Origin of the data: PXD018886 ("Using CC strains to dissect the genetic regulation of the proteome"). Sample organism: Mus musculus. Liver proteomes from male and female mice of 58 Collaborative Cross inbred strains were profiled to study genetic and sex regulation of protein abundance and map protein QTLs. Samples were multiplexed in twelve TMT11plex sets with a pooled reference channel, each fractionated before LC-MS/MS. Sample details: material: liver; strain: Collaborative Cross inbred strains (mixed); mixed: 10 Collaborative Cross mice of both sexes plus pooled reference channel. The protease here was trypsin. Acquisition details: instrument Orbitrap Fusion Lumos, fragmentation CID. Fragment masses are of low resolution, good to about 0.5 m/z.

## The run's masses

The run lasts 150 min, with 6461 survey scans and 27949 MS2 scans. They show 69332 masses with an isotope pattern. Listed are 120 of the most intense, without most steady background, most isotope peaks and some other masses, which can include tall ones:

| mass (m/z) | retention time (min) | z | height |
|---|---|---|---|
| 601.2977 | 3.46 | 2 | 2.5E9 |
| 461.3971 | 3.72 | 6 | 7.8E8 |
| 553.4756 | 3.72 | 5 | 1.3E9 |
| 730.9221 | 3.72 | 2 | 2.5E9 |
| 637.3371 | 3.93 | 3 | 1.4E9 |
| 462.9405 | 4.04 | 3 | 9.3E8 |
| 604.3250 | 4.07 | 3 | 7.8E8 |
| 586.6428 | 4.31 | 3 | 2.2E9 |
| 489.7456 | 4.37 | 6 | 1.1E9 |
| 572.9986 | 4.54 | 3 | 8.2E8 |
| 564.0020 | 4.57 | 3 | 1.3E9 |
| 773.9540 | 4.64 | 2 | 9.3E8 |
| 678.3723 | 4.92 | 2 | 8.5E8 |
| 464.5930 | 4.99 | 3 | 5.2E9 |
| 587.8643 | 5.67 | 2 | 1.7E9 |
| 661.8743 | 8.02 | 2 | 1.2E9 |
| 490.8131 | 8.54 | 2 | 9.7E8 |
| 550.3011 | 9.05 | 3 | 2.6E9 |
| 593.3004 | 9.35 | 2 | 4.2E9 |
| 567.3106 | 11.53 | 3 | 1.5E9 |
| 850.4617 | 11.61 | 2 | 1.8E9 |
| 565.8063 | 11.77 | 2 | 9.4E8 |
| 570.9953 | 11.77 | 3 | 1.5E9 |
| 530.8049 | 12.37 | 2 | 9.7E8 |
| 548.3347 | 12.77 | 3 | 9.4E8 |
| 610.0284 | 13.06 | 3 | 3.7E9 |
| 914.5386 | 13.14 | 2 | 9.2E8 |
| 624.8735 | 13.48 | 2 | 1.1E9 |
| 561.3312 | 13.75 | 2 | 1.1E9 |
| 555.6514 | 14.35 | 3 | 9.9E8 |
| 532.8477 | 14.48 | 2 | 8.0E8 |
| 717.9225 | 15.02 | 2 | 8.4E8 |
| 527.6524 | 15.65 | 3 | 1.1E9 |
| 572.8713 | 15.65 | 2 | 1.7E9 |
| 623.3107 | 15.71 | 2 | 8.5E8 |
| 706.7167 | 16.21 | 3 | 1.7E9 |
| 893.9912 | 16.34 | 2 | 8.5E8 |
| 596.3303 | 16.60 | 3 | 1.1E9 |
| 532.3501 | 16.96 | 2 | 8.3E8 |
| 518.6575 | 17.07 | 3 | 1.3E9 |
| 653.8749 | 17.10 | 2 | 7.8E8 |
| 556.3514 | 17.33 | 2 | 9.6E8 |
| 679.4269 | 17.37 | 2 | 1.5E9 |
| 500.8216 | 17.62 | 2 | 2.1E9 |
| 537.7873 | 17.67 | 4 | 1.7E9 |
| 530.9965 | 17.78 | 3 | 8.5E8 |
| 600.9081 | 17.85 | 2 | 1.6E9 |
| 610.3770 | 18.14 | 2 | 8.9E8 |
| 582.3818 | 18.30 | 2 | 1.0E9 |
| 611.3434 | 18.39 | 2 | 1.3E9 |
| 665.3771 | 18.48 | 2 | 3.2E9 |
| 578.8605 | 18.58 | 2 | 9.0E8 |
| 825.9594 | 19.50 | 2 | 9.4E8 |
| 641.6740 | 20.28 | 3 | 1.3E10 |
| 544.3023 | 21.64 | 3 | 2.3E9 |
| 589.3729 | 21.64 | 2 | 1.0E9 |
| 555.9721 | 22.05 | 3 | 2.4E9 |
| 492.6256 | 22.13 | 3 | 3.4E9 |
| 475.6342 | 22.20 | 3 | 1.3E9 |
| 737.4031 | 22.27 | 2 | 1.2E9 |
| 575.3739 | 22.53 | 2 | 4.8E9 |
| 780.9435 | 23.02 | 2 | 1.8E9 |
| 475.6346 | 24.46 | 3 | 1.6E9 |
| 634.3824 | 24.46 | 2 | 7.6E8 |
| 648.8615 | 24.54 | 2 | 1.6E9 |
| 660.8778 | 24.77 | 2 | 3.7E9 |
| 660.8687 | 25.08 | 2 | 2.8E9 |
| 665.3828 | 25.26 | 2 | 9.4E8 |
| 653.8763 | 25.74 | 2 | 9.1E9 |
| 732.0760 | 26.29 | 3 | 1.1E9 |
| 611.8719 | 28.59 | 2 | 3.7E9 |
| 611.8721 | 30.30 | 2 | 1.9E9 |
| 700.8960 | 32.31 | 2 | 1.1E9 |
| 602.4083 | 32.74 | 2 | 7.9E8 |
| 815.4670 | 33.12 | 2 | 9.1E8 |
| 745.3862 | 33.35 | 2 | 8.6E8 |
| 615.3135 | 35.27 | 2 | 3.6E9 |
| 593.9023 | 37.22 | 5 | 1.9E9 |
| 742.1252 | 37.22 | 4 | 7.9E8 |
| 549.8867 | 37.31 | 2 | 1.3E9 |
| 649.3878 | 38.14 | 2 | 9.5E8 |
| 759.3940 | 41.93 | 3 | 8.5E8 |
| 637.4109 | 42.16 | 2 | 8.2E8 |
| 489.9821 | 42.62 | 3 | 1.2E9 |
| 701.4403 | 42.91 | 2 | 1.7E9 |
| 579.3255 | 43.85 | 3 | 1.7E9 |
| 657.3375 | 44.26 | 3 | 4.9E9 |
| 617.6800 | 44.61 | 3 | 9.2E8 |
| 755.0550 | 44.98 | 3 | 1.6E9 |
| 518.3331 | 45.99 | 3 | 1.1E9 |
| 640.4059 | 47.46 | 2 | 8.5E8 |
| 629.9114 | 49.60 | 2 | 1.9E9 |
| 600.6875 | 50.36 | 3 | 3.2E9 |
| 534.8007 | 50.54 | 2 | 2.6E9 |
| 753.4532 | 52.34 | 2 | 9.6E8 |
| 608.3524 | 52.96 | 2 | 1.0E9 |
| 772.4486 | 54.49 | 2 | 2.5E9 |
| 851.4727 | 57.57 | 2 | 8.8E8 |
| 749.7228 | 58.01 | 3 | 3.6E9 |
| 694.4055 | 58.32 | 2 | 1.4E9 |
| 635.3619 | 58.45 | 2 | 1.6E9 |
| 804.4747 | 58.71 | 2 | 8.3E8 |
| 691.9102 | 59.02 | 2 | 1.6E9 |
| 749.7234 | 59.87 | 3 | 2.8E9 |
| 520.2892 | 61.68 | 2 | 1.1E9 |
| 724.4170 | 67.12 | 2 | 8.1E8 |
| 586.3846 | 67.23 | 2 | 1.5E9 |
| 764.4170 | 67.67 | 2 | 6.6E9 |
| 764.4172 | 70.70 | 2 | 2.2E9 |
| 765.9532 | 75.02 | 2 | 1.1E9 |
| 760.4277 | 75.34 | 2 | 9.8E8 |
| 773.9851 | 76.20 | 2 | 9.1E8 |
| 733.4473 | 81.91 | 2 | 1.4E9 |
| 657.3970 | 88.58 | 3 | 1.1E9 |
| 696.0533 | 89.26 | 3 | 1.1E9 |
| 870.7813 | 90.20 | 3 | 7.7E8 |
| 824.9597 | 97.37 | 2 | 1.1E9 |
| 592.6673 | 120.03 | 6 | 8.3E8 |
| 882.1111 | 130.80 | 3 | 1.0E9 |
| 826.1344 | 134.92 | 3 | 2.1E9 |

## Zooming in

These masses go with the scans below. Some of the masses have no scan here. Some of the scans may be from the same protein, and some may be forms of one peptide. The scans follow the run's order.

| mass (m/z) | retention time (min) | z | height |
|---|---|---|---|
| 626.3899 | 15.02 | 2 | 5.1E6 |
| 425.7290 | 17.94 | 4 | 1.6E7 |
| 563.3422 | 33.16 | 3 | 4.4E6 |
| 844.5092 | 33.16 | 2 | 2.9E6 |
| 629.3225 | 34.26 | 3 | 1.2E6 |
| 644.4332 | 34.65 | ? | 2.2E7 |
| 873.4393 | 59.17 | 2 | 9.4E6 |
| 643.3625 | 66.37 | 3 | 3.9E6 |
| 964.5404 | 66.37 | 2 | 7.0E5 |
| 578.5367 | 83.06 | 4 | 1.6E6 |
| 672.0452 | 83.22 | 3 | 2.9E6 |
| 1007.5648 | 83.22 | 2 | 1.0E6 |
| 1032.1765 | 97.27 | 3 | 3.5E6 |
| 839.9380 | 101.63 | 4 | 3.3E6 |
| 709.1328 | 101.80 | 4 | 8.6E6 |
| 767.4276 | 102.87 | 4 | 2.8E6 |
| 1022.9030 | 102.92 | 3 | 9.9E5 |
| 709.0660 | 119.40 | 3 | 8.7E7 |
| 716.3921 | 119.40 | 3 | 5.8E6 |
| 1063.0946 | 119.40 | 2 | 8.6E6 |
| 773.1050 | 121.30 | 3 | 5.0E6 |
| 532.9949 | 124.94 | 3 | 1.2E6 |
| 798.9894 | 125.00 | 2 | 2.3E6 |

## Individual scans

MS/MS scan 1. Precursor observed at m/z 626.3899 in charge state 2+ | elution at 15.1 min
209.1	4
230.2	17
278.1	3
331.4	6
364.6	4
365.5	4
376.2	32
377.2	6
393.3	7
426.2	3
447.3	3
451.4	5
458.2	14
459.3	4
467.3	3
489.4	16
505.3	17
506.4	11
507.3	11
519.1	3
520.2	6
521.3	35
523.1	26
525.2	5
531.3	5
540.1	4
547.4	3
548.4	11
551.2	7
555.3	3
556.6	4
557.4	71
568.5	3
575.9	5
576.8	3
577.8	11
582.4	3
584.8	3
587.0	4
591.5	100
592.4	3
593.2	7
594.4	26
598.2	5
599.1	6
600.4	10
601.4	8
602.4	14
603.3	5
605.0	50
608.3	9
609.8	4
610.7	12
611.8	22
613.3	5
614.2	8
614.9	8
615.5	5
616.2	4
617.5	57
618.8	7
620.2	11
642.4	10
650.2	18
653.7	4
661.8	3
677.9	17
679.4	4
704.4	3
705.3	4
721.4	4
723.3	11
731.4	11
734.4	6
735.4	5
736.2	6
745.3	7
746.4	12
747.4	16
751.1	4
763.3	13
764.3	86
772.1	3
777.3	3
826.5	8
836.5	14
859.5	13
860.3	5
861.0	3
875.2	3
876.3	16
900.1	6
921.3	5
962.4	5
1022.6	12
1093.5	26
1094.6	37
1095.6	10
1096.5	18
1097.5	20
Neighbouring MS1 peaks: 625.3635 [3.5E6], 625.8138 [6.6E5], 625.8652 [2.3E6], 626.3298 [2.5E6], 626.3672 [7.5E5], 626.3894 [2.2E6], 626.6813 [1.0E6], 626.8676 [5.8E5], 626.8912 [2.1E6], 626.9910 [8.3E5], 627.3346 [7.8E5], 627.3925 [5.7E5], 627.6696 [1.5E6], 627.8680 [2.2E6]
Proposed peptides:
  [+229.1629]-FGSELIK[+229.1629] [0.60]
Source protein: Beta-alanine-activating enzyme (Aasdh, Q80WC9), if the peptide is right
Matched peaks:
y1: 376.2
y2: 489.4
y3: 602.4
y4: 731.4
b3: 521.3
b4: 650.2
b5: 763.3
b6: 876.3
b5-H2O: 745.3
precursor-H2O++: 617.5
y3 M+1: 603.3

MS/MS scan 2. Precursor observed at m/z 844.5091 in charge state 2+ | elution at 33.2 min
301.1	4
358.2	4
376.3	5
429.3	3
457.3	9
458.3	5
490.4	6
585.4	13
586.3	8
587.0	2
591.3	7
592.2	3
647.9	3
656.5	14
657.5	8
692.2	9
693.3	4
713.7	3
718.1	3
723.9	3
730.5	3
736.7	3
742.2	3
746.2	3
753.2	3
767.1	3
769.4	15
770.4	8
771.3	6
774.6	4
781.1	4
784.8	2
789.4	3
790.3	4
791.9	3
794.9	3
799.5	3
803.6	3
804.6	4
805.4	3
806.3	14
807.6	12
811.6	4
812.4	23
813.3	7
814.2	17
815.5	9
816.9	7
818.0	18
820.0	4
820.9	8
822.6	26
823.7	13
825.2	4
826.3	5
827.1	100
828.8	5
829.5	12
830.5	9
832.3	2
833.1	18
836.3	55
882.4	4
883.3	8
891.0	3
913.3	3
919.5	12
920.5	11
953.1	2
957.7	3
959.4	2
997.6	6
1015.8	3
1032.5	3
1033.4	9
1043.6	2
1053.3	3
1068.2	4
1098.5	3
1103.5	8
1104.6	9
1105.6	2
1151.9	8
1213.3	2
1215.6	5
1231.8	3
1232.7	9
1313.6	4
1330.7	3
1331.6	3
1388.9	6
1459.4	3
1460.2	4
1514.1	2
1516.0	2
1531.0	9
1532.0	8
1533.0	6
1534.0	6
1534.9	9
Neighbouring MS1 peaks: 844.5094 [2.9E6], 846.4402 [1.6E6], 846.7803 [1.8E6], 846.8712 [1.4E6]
Proposed peptides:
  [+229.1629]-AGVQAILNTTNK[+229.1629] [0.99]
Source protein: Dehydrogenase/reductase SDR family member 1 (Dhrs1, Q99L04)
Matched peaks:
y1: 376.3
y2: 490.4
y3: 591.3
y4: 692.2
y5: 806.3
y6: 919.5
y7: 1032.5
y8: 1103.5
y9: 1231.8
y10: 1330.7
b1: 301.1
b3: 457.3
b4: 585.4
b5: 656.5
b6: 769.4
y5-NH3: 789.4
a3: 429.3
y3 M+1: 592.2
y4 M+1: 693.3
b6 M+1: 770.4

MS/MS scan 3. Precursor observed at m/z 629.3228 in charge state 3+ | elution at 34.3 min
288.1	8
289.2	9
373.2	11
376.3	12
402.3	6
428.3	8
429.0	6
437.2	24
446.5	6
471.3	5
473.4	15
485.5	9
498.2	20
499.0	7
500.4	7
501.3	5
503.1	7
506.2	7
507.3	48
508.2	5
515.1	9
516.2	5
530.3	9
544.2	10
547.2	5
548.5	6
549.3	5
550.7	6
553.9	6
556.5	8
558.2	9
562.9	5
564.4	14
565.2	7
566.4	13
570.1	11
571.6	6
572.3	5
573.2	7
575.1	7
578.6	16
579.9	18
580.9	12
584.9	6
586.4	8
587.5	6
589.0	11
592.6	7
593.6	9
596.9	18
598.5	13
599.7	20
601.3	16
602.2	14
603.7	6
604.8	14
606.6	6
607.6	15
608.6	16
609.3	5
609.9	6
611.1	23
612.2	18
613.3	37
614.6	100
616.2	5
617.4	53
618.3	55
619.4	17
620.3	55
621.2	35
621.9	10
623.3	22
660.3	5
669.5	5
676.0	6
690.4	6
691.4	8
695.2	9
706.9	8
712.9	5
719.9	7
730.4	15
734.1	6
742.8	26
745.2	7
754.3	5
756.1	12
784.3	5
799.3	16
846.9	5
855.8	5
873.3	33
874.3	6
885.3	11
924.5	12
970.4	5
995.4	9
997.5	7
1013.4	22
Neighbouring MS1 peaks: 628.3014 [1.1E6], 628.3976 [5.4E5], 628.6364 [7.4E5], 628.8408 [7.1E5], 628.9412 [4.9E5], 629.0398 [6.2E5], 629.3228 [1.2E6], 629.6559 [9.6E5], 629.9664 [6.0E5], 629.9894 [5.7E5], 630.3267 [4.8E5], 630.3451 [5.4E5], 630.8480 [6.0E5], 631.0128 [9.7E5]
Proposed peptides:
  [+229.1629]-WQSNQPWEQALNR [0.99]
Source protein: Apolipoprotein E (Apoe, P08226)
Matched peaks:
y2: 289.2
y3: 402.3
y4: 473.4
y5: 601.3
y6: 730.4
y8: 1013.4
y8++: 507.3
b2: 544.2
b5: 873.3
b6: 970.4
b10++: 742.8
b11++: 799.3
b3-H2O: 613.3
b5 M+1: 874.3

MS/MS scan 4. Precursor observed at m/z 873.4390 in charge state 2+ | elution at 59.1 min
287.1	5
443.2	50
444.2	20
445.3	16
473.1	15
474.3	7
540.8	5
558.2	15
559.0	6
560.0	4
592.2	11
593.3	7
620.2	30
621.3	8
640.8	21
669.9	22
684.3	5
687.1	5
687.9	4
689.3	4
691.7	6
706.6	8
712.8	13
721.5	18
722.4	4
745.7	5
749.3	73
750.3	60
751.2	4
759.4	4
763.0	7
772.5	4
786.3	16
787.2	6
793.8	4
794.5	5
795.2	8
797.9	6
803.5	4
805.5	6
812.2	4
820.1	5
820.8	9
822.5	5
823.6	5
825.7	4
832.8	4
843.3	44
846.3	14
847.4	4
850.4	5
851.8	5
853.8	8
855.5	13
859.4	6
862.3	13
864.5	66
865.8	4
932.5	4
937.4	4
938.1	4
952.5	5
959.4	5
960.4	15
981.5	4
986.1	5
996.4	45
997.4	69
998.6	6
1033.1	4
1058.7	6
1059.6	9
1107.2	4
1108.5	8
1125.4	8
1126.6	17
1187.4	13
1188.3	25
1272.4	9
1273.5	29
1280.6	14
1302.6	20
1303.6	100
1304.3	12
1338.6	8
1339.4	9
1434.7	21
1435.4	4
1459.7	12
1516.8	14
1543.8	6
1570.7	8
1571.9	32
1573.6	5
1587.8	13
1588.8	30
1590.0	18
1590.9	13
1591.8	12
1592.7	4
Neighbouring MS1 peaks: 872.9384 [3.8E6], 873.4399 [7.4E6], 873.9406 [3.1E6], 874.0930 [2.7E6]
Proposed peptides:
  [+229.1629]-GWFEPIVEDMHR picked at isotope +1 [0.99]
Source protein: Apolipoprotein E (Apoe, P08226)
Matched peaks:
y3: 443.2
y4: 558.2
y5: 687.1
y6: 786.3
y8: 996.4
y9: 1125.4
y10: 1272.4
b1: 287.1
b2: 473.1
b3: 620.2
b4: 749.3
b5: 846.3
b6: 959.4
b7: 1058.7
b8: 1187.4
b9: 1302.6
b11: 1570.7
y9-NH3: 1108.5
a3: 592.2
y3 M+1: 444.2
y4 M+1: 559.0
b3 M+1: 621.3
y6 M+1: 787.2
b5 M+1: 847.4

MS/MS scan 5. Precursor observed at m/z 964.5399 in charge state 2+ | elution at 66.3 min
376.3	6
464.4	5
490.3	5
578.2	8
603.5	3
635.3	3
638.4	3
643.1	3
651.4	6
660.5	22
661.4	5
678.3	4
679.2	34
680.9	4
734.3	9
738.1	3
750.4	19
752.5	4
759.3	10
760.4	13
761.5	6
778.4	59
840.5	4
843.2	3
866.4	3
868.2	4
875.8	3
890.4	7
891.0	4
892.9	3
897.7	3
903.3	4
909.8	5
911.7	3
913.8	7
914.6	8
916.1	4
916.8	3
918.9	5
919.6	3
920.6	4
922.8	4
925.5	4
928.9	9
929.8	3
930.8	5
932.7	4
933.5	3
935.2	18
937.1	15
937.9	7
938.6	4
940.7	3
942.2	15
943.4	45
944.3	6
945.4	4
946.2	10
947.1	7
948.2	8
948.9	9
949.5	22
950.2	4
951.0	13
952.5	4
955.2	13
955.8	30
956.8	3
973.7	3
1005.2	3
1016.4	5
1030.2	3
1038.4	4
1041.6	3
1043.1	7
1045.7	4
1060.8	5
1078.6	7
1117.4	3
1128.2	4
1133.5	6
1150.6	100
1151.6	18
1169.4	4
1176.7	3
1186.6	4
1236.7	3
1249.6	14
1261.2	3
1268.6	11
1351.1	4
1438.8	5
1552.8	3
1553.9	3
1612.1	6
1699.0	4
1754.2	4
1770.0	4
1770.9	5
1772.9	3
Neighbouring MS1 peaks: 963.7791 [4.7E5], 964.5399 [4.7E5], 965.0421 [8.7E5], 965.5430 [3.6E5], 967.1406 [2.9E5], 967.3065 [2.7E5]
Proposed peptides:
  [+229.1629]-SFNTVPYMVGINK[+229.1629] [0.99]
Source protein: Liver carboxylesterase 1 (Ces1, Q8VCC2)
Matched peaks:
y1: 376.3
y2: 490.3
y3: 603.5
y4: 660.5
y5: 759.3
y6: 890.4
y8: 1150.6
y9: 1249.6
b3: 578.2
b4: 679.2
b5: 778.4
b7: 1038.4
b9: 1268.6
b11: 1438.8
b12: 1552.8
b5-H2O: 760.4
a4: 651.4
a5: 750.4
precursor-H2O++: 955.8
b5-H2O M+1: 761.5
y8 M+1: 1151.6

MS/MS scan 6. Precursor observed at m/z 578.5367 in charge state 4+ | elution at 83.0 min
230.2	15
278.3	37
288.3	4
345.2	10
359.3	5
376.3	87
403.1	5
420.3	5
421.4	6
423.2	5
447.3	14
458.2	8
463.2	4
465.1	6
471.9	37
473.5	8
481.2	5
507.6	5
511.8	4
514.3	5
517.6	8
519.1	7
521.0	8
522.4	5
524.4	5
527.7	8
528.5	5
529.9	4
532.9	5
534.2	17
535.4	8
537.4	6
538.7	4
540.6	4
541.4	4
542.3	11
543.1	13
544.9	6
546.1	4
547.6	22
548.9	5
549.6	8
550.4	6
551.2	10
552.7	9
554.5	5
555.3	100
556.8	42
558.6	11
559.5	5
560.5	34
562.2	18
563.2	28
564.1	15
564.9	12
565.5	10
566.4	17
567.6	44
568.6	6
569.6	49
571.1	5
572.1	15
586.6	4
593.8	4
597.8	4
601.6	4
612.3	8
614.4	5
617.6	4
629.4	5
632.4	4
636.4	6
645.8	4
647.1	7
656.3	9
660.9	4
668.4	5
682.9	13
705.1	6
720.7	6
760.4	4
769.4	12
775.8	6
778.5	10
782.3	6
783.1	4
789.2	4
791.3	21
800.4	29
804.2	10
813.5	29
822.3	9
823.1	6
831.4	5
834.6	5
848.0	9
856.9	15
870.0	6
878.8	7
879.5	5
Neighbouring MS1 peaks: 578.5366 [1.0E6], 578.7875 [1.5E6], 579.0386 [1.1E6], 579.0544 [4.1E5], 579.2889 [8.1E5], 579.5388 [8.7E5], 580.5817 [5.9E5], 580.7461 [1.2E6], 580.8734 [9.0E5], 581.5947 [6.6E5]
Proposed peptides: no peptide assigned

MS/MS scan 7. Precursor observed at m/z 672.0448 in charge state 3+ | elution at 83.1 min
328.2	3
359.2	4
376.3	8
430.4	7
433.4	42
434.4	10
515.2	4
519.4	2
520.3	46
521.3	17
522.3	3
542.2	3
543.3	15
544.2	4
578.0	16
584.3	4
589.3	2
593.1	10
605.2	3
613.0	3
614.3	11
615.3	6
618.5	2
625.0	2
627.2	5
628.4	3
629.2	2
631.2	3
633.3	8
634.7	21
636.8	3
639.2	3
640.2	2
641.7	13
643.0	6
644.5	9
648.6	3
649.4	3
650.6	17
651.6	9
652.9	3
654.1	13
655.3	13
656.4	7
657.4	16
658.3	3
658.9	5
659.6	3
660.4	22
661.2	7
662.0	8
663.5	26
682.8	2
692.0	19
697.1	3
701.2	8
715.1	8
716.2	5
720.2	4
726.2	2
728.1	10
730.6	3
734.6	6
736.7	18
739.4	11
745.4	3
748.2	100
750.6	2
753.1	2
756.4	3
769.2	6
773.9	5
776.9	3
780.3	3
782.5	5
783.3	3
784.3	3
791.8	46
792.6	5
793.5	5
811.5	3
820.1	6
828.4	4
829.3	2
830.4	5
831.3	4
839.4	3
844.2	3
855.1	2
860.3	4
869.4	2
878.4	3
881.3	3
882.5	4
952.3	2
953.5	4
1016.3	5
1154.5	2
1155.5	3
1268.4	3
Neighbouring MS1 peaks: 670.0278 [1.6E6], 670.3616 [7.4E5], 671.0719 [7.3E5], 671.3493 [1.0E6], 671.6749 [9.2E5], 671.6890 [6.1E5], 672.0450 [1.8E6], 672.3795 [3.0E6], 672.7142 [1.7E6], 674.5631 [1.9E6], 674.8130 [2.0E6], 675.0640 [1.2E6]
Proposed peptides:
  C[+57.0215]VVALATDPNILNLSGK[+229.1629] [0.99]
Source protein: Dehydrogenase/reductase SDR family member 1 (Dhrs1, Q99L04)
Matched peaks:
y1: 376.3
y2: 433.4
y3: 520.3
y4: 633.3
y9++: 593.1
y10++: 650.6
y11++: 701.2
y12++: 736.7
b3: 359.2
b5: 543.3
b6: 614.3
b8: 830.4
b11: 1154.5
b11++: 578.0
b12++: 634.7
b14++: 748.2
b15++: 791.8
y2 M+1: 434.4
b5 M+1: 544.2
b8 M+1: 831.3

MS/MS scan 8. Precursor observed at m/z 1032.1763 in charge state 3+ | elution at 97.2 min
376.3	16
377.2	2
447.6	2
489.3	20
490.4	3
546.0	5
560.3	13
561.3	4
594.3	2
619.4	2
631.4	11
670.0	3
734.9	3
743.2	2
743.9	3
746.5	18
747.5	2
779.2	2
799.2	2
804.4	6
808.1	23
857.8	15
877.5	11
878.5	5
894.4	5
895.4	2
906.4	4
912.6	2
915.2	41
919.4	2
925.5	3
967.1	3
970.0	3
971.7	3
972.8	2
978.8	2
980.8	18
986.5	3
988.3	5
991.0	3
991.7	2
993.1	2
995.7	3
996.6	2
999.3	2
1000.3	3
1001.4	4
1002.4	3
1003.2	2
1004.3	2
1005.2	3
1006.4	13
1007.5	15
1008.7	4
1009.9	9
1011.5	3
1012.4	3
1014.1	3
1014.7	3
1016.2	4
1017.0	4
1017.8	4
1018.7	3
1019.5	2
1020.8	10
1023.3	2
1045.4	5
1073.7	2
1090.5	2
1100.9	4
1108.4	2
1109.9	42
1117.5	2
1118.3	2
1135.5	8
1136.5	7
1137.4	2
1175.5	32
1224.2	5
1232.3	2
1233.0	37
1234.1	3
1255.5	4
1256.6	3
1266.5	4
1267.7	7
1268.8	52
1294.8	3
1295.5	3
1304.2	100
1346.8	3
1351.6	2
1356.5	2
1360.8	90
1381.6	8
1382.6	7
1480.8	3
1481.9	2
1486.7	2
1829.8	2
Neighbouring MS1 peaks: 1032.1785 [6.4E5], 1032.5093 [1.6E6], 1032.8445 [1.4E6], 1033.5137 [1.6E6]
Proposed peptides:
  [+229.1629]-GHGALNDLTFTEEVDMEEMDAALK[+229.1629] [0.99]
Source protein: Inter-alpha-trypsin inhibitor heavy chain H3 (Itih3, Q61704)
Matched peaks:
y1: 376.3
y2: 489.3
y3: 560.3
y4: 631.4
y5: 746.5
y6: 877.5
y7: 1006.4
y8: 1135.5
y10: 1381.6
y11: 1480.8
b7: 894.4
b8: 1007.5
b13++: 808.1
b14++: 857.8
b15++: 915.2
b16++: 980.8
b18++: 1109.9
b19++: 1175.5
b20++: 1233.0
y1 M+1: 377.2
y2 M+1: 490.4
y3 M+1: 561.3
y5 M+1: 747.5
y6 M+1: 878.5
b7 M+1: 895.4
b8 M+1: 1008.7
y8 M+1: 1136.5
y10 M+1: 1382.6
y11 M+1: 1481.9

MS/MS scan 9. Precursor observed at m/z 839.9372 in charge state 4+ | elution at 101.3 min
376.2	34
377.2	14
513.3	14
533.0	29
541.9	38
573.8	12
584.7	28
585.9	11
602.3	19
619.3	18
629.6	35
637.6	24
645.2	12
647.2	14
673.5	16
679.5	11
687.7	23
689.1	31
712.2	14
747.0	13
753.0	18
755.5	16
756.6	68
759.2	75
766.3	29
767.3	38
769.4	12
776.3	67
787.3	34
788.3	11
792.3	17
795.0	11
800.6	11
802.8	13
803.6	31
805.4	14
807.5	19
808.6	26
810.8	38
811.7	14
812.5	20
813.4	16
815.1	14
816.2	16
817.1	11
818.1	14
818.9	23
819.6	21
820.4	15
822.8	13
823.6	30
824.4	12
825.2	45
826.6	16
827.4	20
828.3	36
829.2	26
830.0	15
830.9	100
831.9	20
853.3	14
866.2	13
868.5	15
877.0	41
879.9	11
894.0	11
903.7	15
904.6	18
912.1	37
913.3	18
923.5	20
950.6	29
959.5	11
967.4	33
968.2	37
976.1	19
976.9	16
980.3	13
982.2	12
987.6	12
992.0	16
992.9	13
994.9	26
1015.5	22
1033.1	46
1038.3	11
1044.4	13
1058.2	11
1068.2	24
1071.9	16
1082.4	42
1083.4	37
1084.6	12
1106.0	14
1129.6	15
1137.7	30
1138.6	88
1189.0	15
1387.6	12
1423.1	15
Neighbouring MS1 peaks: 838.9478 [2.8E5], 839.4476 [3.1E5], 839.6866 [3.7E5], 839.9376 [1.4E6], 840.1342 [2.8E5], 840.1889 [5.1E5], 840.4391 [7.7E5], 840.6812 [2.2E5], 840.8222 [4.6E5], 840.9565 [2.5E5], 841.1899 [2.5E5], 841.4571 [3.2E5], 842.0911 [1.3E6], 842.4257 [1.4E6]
Proposed peptides:
  [+229.1629]-QNFFSQTPILQALQHVQASC[+57.0215]DEAHK[+229.1629] picked at isotope +1 [0.80]
  [+229.1629]-QNFFSQTPILQALQHVQ[+0.9840]ASC[+57.0215]DEAHK[+229.1629] [0.05]
Source protein: Integrator complex subunit 3 (Ints3, Q7TPD0)
Matched peaks (first sequence):
y1: 376.2
y2: 513.3
y5: 828.3
y14++: 912.1
y15++: 976.1
y18++: 1137.7
b3: 619.3
b4: 766.3
b5: 853.3
b7: 1082.4
b12++: 802.8
b14++: 923.5
b15++: 992.0
b10-H2O: 1387.6
b7 M+1: 1083.4

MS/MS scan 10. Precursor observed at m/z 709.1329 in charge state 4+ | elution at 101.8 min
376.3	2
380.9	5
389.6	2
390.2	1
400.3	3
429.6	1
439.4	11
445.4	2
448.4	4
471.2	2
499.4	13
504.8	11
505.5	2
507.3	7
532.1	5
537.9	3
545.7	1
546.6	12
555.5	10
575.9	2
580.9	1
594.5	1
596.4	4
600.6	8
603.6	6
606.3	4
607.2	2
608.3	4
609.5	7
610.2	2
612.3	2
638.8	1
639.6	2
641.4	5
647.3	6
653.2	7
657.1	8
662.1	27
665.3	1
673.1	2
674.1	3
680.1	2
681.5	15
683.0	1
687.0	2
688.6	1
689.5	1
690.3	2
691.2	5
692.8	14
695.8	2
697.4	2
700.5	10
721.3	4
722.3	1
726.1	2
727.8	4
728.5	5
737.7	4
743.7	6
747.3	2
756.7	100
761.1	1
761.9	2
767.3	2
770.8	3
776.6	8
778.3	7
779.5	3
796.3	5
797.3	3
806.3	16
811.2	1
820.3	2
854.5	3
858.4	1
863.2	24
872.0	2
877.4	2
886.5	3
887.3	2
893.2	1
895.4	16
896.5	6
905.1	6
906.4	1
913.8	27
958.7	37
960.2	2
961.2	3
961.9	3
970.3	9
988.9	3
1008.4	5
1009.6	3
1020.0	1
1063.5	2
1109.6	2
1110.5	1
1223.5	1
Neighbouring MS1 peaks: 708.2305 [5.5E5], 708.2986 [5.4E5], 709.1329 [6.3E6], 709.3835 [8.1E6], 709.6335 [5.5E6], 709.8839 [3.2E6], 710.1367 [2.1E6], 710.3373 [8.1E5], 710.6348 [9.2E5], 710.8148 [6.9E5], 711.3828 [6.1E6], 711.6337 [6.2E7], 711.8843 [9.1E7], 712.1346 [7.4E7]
Proposed peptides:
  [+229.1629]-TNYTSVLTNVGAALHGFHDVMK[+229.1629] [0.99]
Source protein: Protein phosphatase 1 regulatory subunit 21 (Ppp1r21, Q3TDD9)
Matched peaks:
y1: 376.3
y2: 507.3
y3: 606.3
y4: 721.3
y10++: 692.8
y12++: 756.7
y13++: 806.3
y14++: 863.2
y15++: 913.8
y16++: 970.3
b2: 445.4
b3: 608.3
b5: 796.3
b6: 895.4
b7: 1008.4
b8++: 555.5
b10++: 662.1
b15++: 886.5
y12+++ or b7++: 504.8
b11-H2O++ or a4: 681.5
y3 M+1: 607.2
y4 M+1: 722.3
b6 M+1: 896.5
b7 M+1: 1009.6

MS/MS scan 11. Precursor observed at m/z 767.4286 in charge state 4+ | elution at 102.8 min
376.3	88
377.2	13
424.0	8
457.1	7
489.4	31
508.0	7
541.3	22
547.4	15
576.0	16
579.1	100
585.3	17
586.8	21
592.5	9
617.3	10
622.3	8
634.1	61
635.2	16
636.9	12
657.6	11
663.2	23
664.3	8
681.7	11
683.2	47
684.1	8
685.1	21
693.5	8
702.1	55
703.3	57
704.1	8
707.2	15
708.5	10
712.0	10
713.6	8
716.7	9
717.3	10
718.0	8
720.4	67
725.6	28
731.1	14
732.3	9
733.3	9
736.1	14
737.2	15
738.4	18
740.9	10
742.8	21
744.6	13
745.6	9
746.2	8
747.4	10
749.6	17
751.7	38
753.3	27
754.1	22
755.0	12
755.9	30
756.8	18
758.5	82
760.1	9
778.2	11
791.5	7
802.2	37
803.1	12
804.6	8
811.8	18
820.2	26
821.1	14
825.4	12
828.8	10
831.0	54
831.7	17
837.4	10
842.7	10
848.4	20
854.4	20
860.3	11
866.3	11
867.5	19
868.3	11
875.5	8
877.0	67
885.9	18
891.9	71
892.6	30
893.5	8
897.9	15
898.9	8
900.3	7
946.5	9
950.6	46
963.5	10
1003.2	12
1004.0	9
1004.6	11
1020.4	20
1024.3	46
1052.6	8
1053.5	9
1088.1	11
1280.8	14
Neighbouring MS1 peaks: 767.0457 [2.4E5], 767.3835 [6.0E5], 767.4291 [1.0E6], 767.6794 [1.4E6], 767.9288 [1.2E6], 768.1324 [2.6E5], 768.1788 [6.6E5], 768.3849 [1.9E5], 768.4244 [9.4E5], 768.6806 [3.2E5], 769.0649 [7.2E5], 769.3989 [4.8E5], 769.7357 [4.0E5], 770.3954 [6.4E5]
Proposed peptides:
  [+229.1629]-K[+229.1629]GPGMENPVAVTIFFGANDSSLK[+229.1629] [0.99]
Source protein: Isoamyl acetate-hydrolyzing esterase 1 homolog (Iah1, Q9DB29)
Matched peaks:
y1: 376.3
y2: 489.4
y4: 663.2
y5: 778.2
y6: 892.6
y7: 963.5
y8: 1020.4
b7++: 586.8
b9++: 685.1
b10++: 720.4
b13++: 877.0
b14++: 950.6
b15++: 1024.3
b16++: 1052.6
b17++: 1088.1
y6-NH3: 875.5
y7-NH3: 946.5
a3: 713.6
y1 M+1: 377.2
y4 M+1: 664.3
y6 M+1: 893.5

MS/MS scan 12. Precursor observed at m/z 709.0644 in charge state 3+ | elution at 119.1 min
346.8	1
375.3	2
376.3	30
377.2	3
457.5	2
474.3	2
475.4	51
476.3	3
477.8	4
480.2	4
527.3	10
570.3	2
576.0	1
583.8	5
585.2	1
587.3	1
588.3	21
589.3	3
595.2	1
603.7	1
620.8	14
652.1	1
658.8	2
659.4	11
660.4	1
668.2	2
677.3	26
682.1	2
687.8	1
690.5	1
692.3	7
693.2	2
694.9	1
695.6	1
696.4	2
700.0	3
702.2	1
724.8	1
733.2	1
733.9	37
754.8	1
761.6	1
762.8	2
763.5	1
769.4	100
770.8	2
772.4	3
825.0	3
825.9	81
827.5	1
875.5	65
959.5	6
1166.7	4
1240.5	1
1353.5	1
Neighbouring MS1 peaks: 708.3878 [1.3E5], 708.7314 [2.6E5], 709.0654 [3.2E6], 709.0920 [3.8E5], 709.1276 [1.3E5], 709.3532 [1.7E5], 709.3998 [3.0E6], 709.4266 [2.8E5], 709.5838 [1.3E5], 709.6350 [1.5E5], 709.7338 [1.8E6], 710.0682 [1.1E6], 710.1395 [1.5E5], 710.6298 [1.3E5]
Proposed peptides:
  [+229.1629]-SETSGSFEDALLAIVK[+229.1629] [0.90]
Source protein: Annexin A4 (Anxa4, P97429)
Matched peaks:
y1: 376.3
y2: 475.4
y3: 588.3
y4: 659.4
y5: 772.4
b10: 1240.5
b10++: 620.8
b11++: 677.3
b12++: 733.9
b13++: 769.4
b14++: 825.9
b15++: 875.5
y8-H2O++: 527.3
y1 M+1: 377.2
y2 M+1: 476.3
y3 M+1: 589.3
y4 M+1: 660.4

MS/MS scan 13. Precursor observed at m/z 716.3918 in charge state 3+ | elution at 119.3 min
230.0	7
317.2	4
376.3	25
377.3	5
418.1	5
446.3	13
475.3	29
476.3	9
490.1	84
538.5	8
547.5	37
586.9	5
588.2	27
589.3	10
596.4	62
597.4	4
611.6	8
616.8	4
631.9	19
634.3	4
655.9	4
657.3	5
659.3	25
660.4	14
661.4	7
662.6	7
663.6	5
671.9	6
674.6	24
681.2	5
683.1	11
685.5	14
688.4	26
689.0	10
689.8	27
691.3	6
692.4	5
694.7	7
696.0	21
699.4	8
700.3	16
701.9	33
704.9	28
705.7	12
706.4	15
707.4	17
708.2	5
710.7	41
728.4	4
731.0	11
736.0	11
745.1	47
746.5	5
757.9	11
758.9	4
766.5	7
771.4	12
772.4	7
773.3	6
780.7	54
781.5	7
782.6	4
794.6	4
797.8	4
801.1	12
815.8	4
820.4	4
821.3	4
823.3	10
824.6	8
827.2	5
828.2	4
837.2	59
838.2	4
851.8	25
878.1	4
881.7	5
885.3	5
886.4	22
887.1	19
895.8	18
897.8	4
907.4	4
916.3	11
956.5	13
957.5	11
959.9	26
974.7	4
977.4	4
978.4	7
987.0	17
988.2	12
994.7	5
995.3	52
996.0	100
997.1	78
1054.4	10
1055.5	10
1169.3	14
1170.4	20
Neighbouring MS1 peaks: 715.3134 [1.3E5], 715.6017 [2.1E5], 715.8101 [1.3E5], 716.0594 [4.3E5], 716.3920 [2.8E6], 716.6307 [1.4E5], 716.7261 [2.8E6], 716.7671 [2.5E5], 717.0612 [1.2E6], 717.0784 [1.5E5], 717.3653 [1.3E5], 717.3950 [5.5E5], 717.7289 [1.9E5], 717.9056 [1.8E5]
Proposed peptides: unknown

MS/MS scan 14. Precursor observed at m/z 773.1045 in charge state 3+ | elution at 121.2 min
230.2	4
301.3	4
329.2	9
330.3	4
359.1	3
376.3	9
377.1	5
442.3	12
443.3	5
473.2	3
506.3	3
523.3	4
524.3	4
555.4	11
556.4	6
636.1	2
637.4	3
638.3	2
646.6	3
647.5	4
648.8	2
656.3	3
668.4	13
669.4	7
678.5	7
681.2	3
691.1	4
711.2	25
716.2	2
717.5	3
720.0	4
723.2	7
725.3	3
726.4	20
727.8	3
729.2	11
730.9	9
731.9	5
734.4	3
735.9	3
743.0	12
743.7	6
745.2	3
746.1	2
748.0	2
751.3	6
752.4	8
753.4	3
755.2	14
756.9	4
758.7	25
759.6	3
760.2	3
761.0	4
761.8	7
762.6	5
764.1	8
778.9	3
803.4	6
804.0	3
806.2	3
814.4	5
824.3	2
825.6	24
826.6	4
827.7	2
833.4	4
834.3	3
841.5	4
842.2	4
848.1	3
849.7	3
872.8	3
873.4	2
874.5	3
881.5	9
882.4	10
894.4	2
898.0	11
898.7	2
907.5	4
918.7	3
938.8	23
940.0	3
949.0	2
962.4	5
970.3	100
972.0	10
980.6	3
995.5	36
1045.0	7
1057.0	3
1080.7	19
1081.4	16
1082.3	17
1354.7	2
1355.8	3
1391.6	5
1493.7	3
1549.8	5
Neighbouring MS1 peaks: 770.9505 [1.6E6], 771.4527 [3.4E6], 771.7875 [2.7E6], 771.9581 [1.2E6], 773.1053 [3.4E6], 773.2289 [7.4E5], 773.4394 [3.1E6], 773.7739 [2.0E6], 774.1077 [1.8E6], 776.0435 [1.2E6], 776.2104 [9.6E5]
Proposed peptides: no confident match

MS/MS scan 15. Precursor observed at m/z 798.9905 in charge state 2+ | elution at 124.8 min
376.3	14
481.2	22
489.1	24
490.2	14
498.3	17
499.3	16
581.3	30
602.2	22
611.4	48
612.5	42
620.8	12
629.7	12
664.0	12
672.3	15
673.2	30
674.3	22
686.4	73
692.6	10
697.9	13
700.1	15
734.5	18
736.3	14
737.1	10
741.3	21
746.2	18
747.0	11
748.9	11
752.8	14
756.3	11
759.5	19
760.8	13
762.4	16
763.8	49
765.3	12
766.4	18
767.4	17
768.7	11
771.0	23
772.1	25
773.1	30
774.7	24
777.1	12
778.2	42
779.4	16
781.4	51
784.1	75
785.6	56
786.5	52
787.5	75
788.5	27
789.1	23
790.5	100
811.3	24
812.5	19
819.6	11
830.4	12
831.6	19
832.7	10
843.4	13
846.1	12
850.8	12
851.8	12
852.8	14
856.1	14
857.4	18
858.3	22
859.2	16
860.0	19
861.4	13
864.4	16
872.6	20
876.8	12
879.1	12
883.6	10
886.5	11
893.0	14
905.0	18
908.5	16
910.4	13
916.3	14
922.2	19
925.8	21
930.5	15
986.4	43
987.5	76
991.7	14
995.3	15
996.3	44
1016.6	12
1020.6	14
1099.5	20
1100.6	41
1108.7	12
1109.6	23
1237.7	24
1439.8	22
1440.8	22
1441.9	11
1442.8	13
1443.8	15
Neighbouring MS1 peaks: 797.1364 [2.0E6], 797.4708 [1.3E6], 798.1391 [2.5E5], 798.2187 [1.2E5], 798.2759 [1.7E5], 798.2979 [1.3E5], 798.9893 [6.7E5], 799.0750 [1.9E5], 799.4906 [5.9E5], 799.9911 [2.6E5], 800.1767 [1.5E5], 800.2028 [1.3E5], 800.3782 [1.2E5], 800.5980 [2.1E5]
Proposed peptides:
  [+229.1629]-MQLALAEIPLLR [0.98]
Source protein: Putative GTP-binding protein 6 (Gtpbp6, Q3U6U5)
Matched peaks:
y5: 611.4
y7: 811.3
y10: 1108.7
b2: 489.1
b3: 602.2
b4: 673.2
b6: 857.4
b7: 986.4
b8: 1099.5
y4-NH3: 481.2
y4 or y9++: 498.3

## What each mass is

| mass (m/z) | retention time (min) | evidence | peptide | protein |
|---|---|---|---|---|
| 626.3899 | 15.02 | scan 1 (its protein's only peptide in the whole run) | [+229.1629]-FGSELIK[+229.1629] (uncertain) | Aasdh, if the peptide is right (rests on one peptide) |
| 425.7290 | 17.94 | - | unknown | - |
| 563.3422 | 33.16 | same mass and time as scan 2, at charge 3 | [+229.1629]-AGVQAILNTTNK[+229.1629] | Dhrs1 |
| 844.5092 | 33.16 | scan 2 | [+229.1629]-AGVQAILNTTNK[+229.1629] | Dhrs1 |
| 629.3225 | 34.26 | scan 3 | [+229.1629]-WQSNQPWEQALNR | Apoe |
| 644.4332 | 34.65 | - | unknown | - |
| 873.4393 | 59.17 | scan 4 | [+229.1629]-GWFEPIVEDMHR picked at isotope +1 | Apoe |
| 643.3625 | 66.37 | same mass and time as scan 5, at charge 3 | [+229.1629]-SFNTVPYMVGINK[+229.1629] | Ces1 |
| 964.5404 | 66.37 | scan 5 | [+229.1629]-SFNTVPYMVGINK[+229.1629] | Ces1 |
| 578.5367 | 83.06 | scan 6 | unknown | - |
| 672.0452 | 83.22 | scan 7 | C[+57.0215]VVALATDPNILNLSGK[+229.1629] | Dhrs1 |
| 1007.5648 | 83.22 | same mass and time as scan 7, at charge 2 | C[+57.0215]VVALATDPNILNLSGK[+229.1629] | Dhrs1 |
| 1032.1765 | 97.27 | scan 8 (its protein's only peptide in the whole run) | [+229.1629]-GHGALNDLTFTEEVDMEEMDAALK[+229.1629] | Itih3 (rests on one peptide) |
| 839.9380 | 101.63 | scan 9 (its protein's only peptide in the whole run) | [+229.1629]-QNFFSQTPILQALQHVQASC[+57.0215]DEAHK[+229.1629] picked at isotope +1 (modification uncertain) | Ints3 (rests on one peptide) |
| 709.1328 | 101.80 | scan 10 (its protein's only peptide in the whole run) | [+229.1629]-TNYTSVLTNVGAALHGFHDVMK[+229.1629] | Ppp1r21 (rests on one peptide) |
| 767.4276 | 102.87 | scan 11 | [+229.1629]-K[+229.1629]GPGMENPVAVTIFFGANDSSLK[+229.1629] | Iah1 |
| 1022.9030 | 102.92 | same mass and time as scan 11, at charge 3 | [+229.1629]-K[+229.1629]GPGMENPVAVTIFFGANDSSLK[+229.1629] | Iah1 |
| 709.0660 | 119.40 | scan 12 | [+229.1629]-SETSGSFEDALLAIVK[+229.1629] | Anxa4 |
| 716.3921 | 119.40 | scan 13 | unknown | - |
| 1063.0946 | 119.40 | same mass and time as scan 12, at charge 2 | [+229.1629]-SETSGSFEDALLAIVK[+229.1629] | Anxa4 |
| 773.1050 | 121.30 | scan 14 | unknown | - |
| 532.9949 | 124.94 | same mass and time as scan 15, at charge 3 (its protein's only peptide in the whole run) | [+229.1629]-MQLALAEIPLLR | Gtpbp6 (rests on one peptide) |
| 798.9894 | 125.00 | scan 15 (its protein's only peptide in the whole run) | [+229.1629]-MQLALAEIPLLR | Gtpbp6 (rests on one peptide) |

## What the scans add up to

- Scans 2 and 7: 2 peptides of Dehydrogenase/reductase SDR family member 1 (Dhrs1, Q99L04). These scans cover residues 95-106 and 235-251 of its 313 residues.
- Scans 3 and 4: 2 peptides of Apolipoprotein E (Apoe, P08226). These scans cover residues 30-42 and 273-284 of its 311 residues.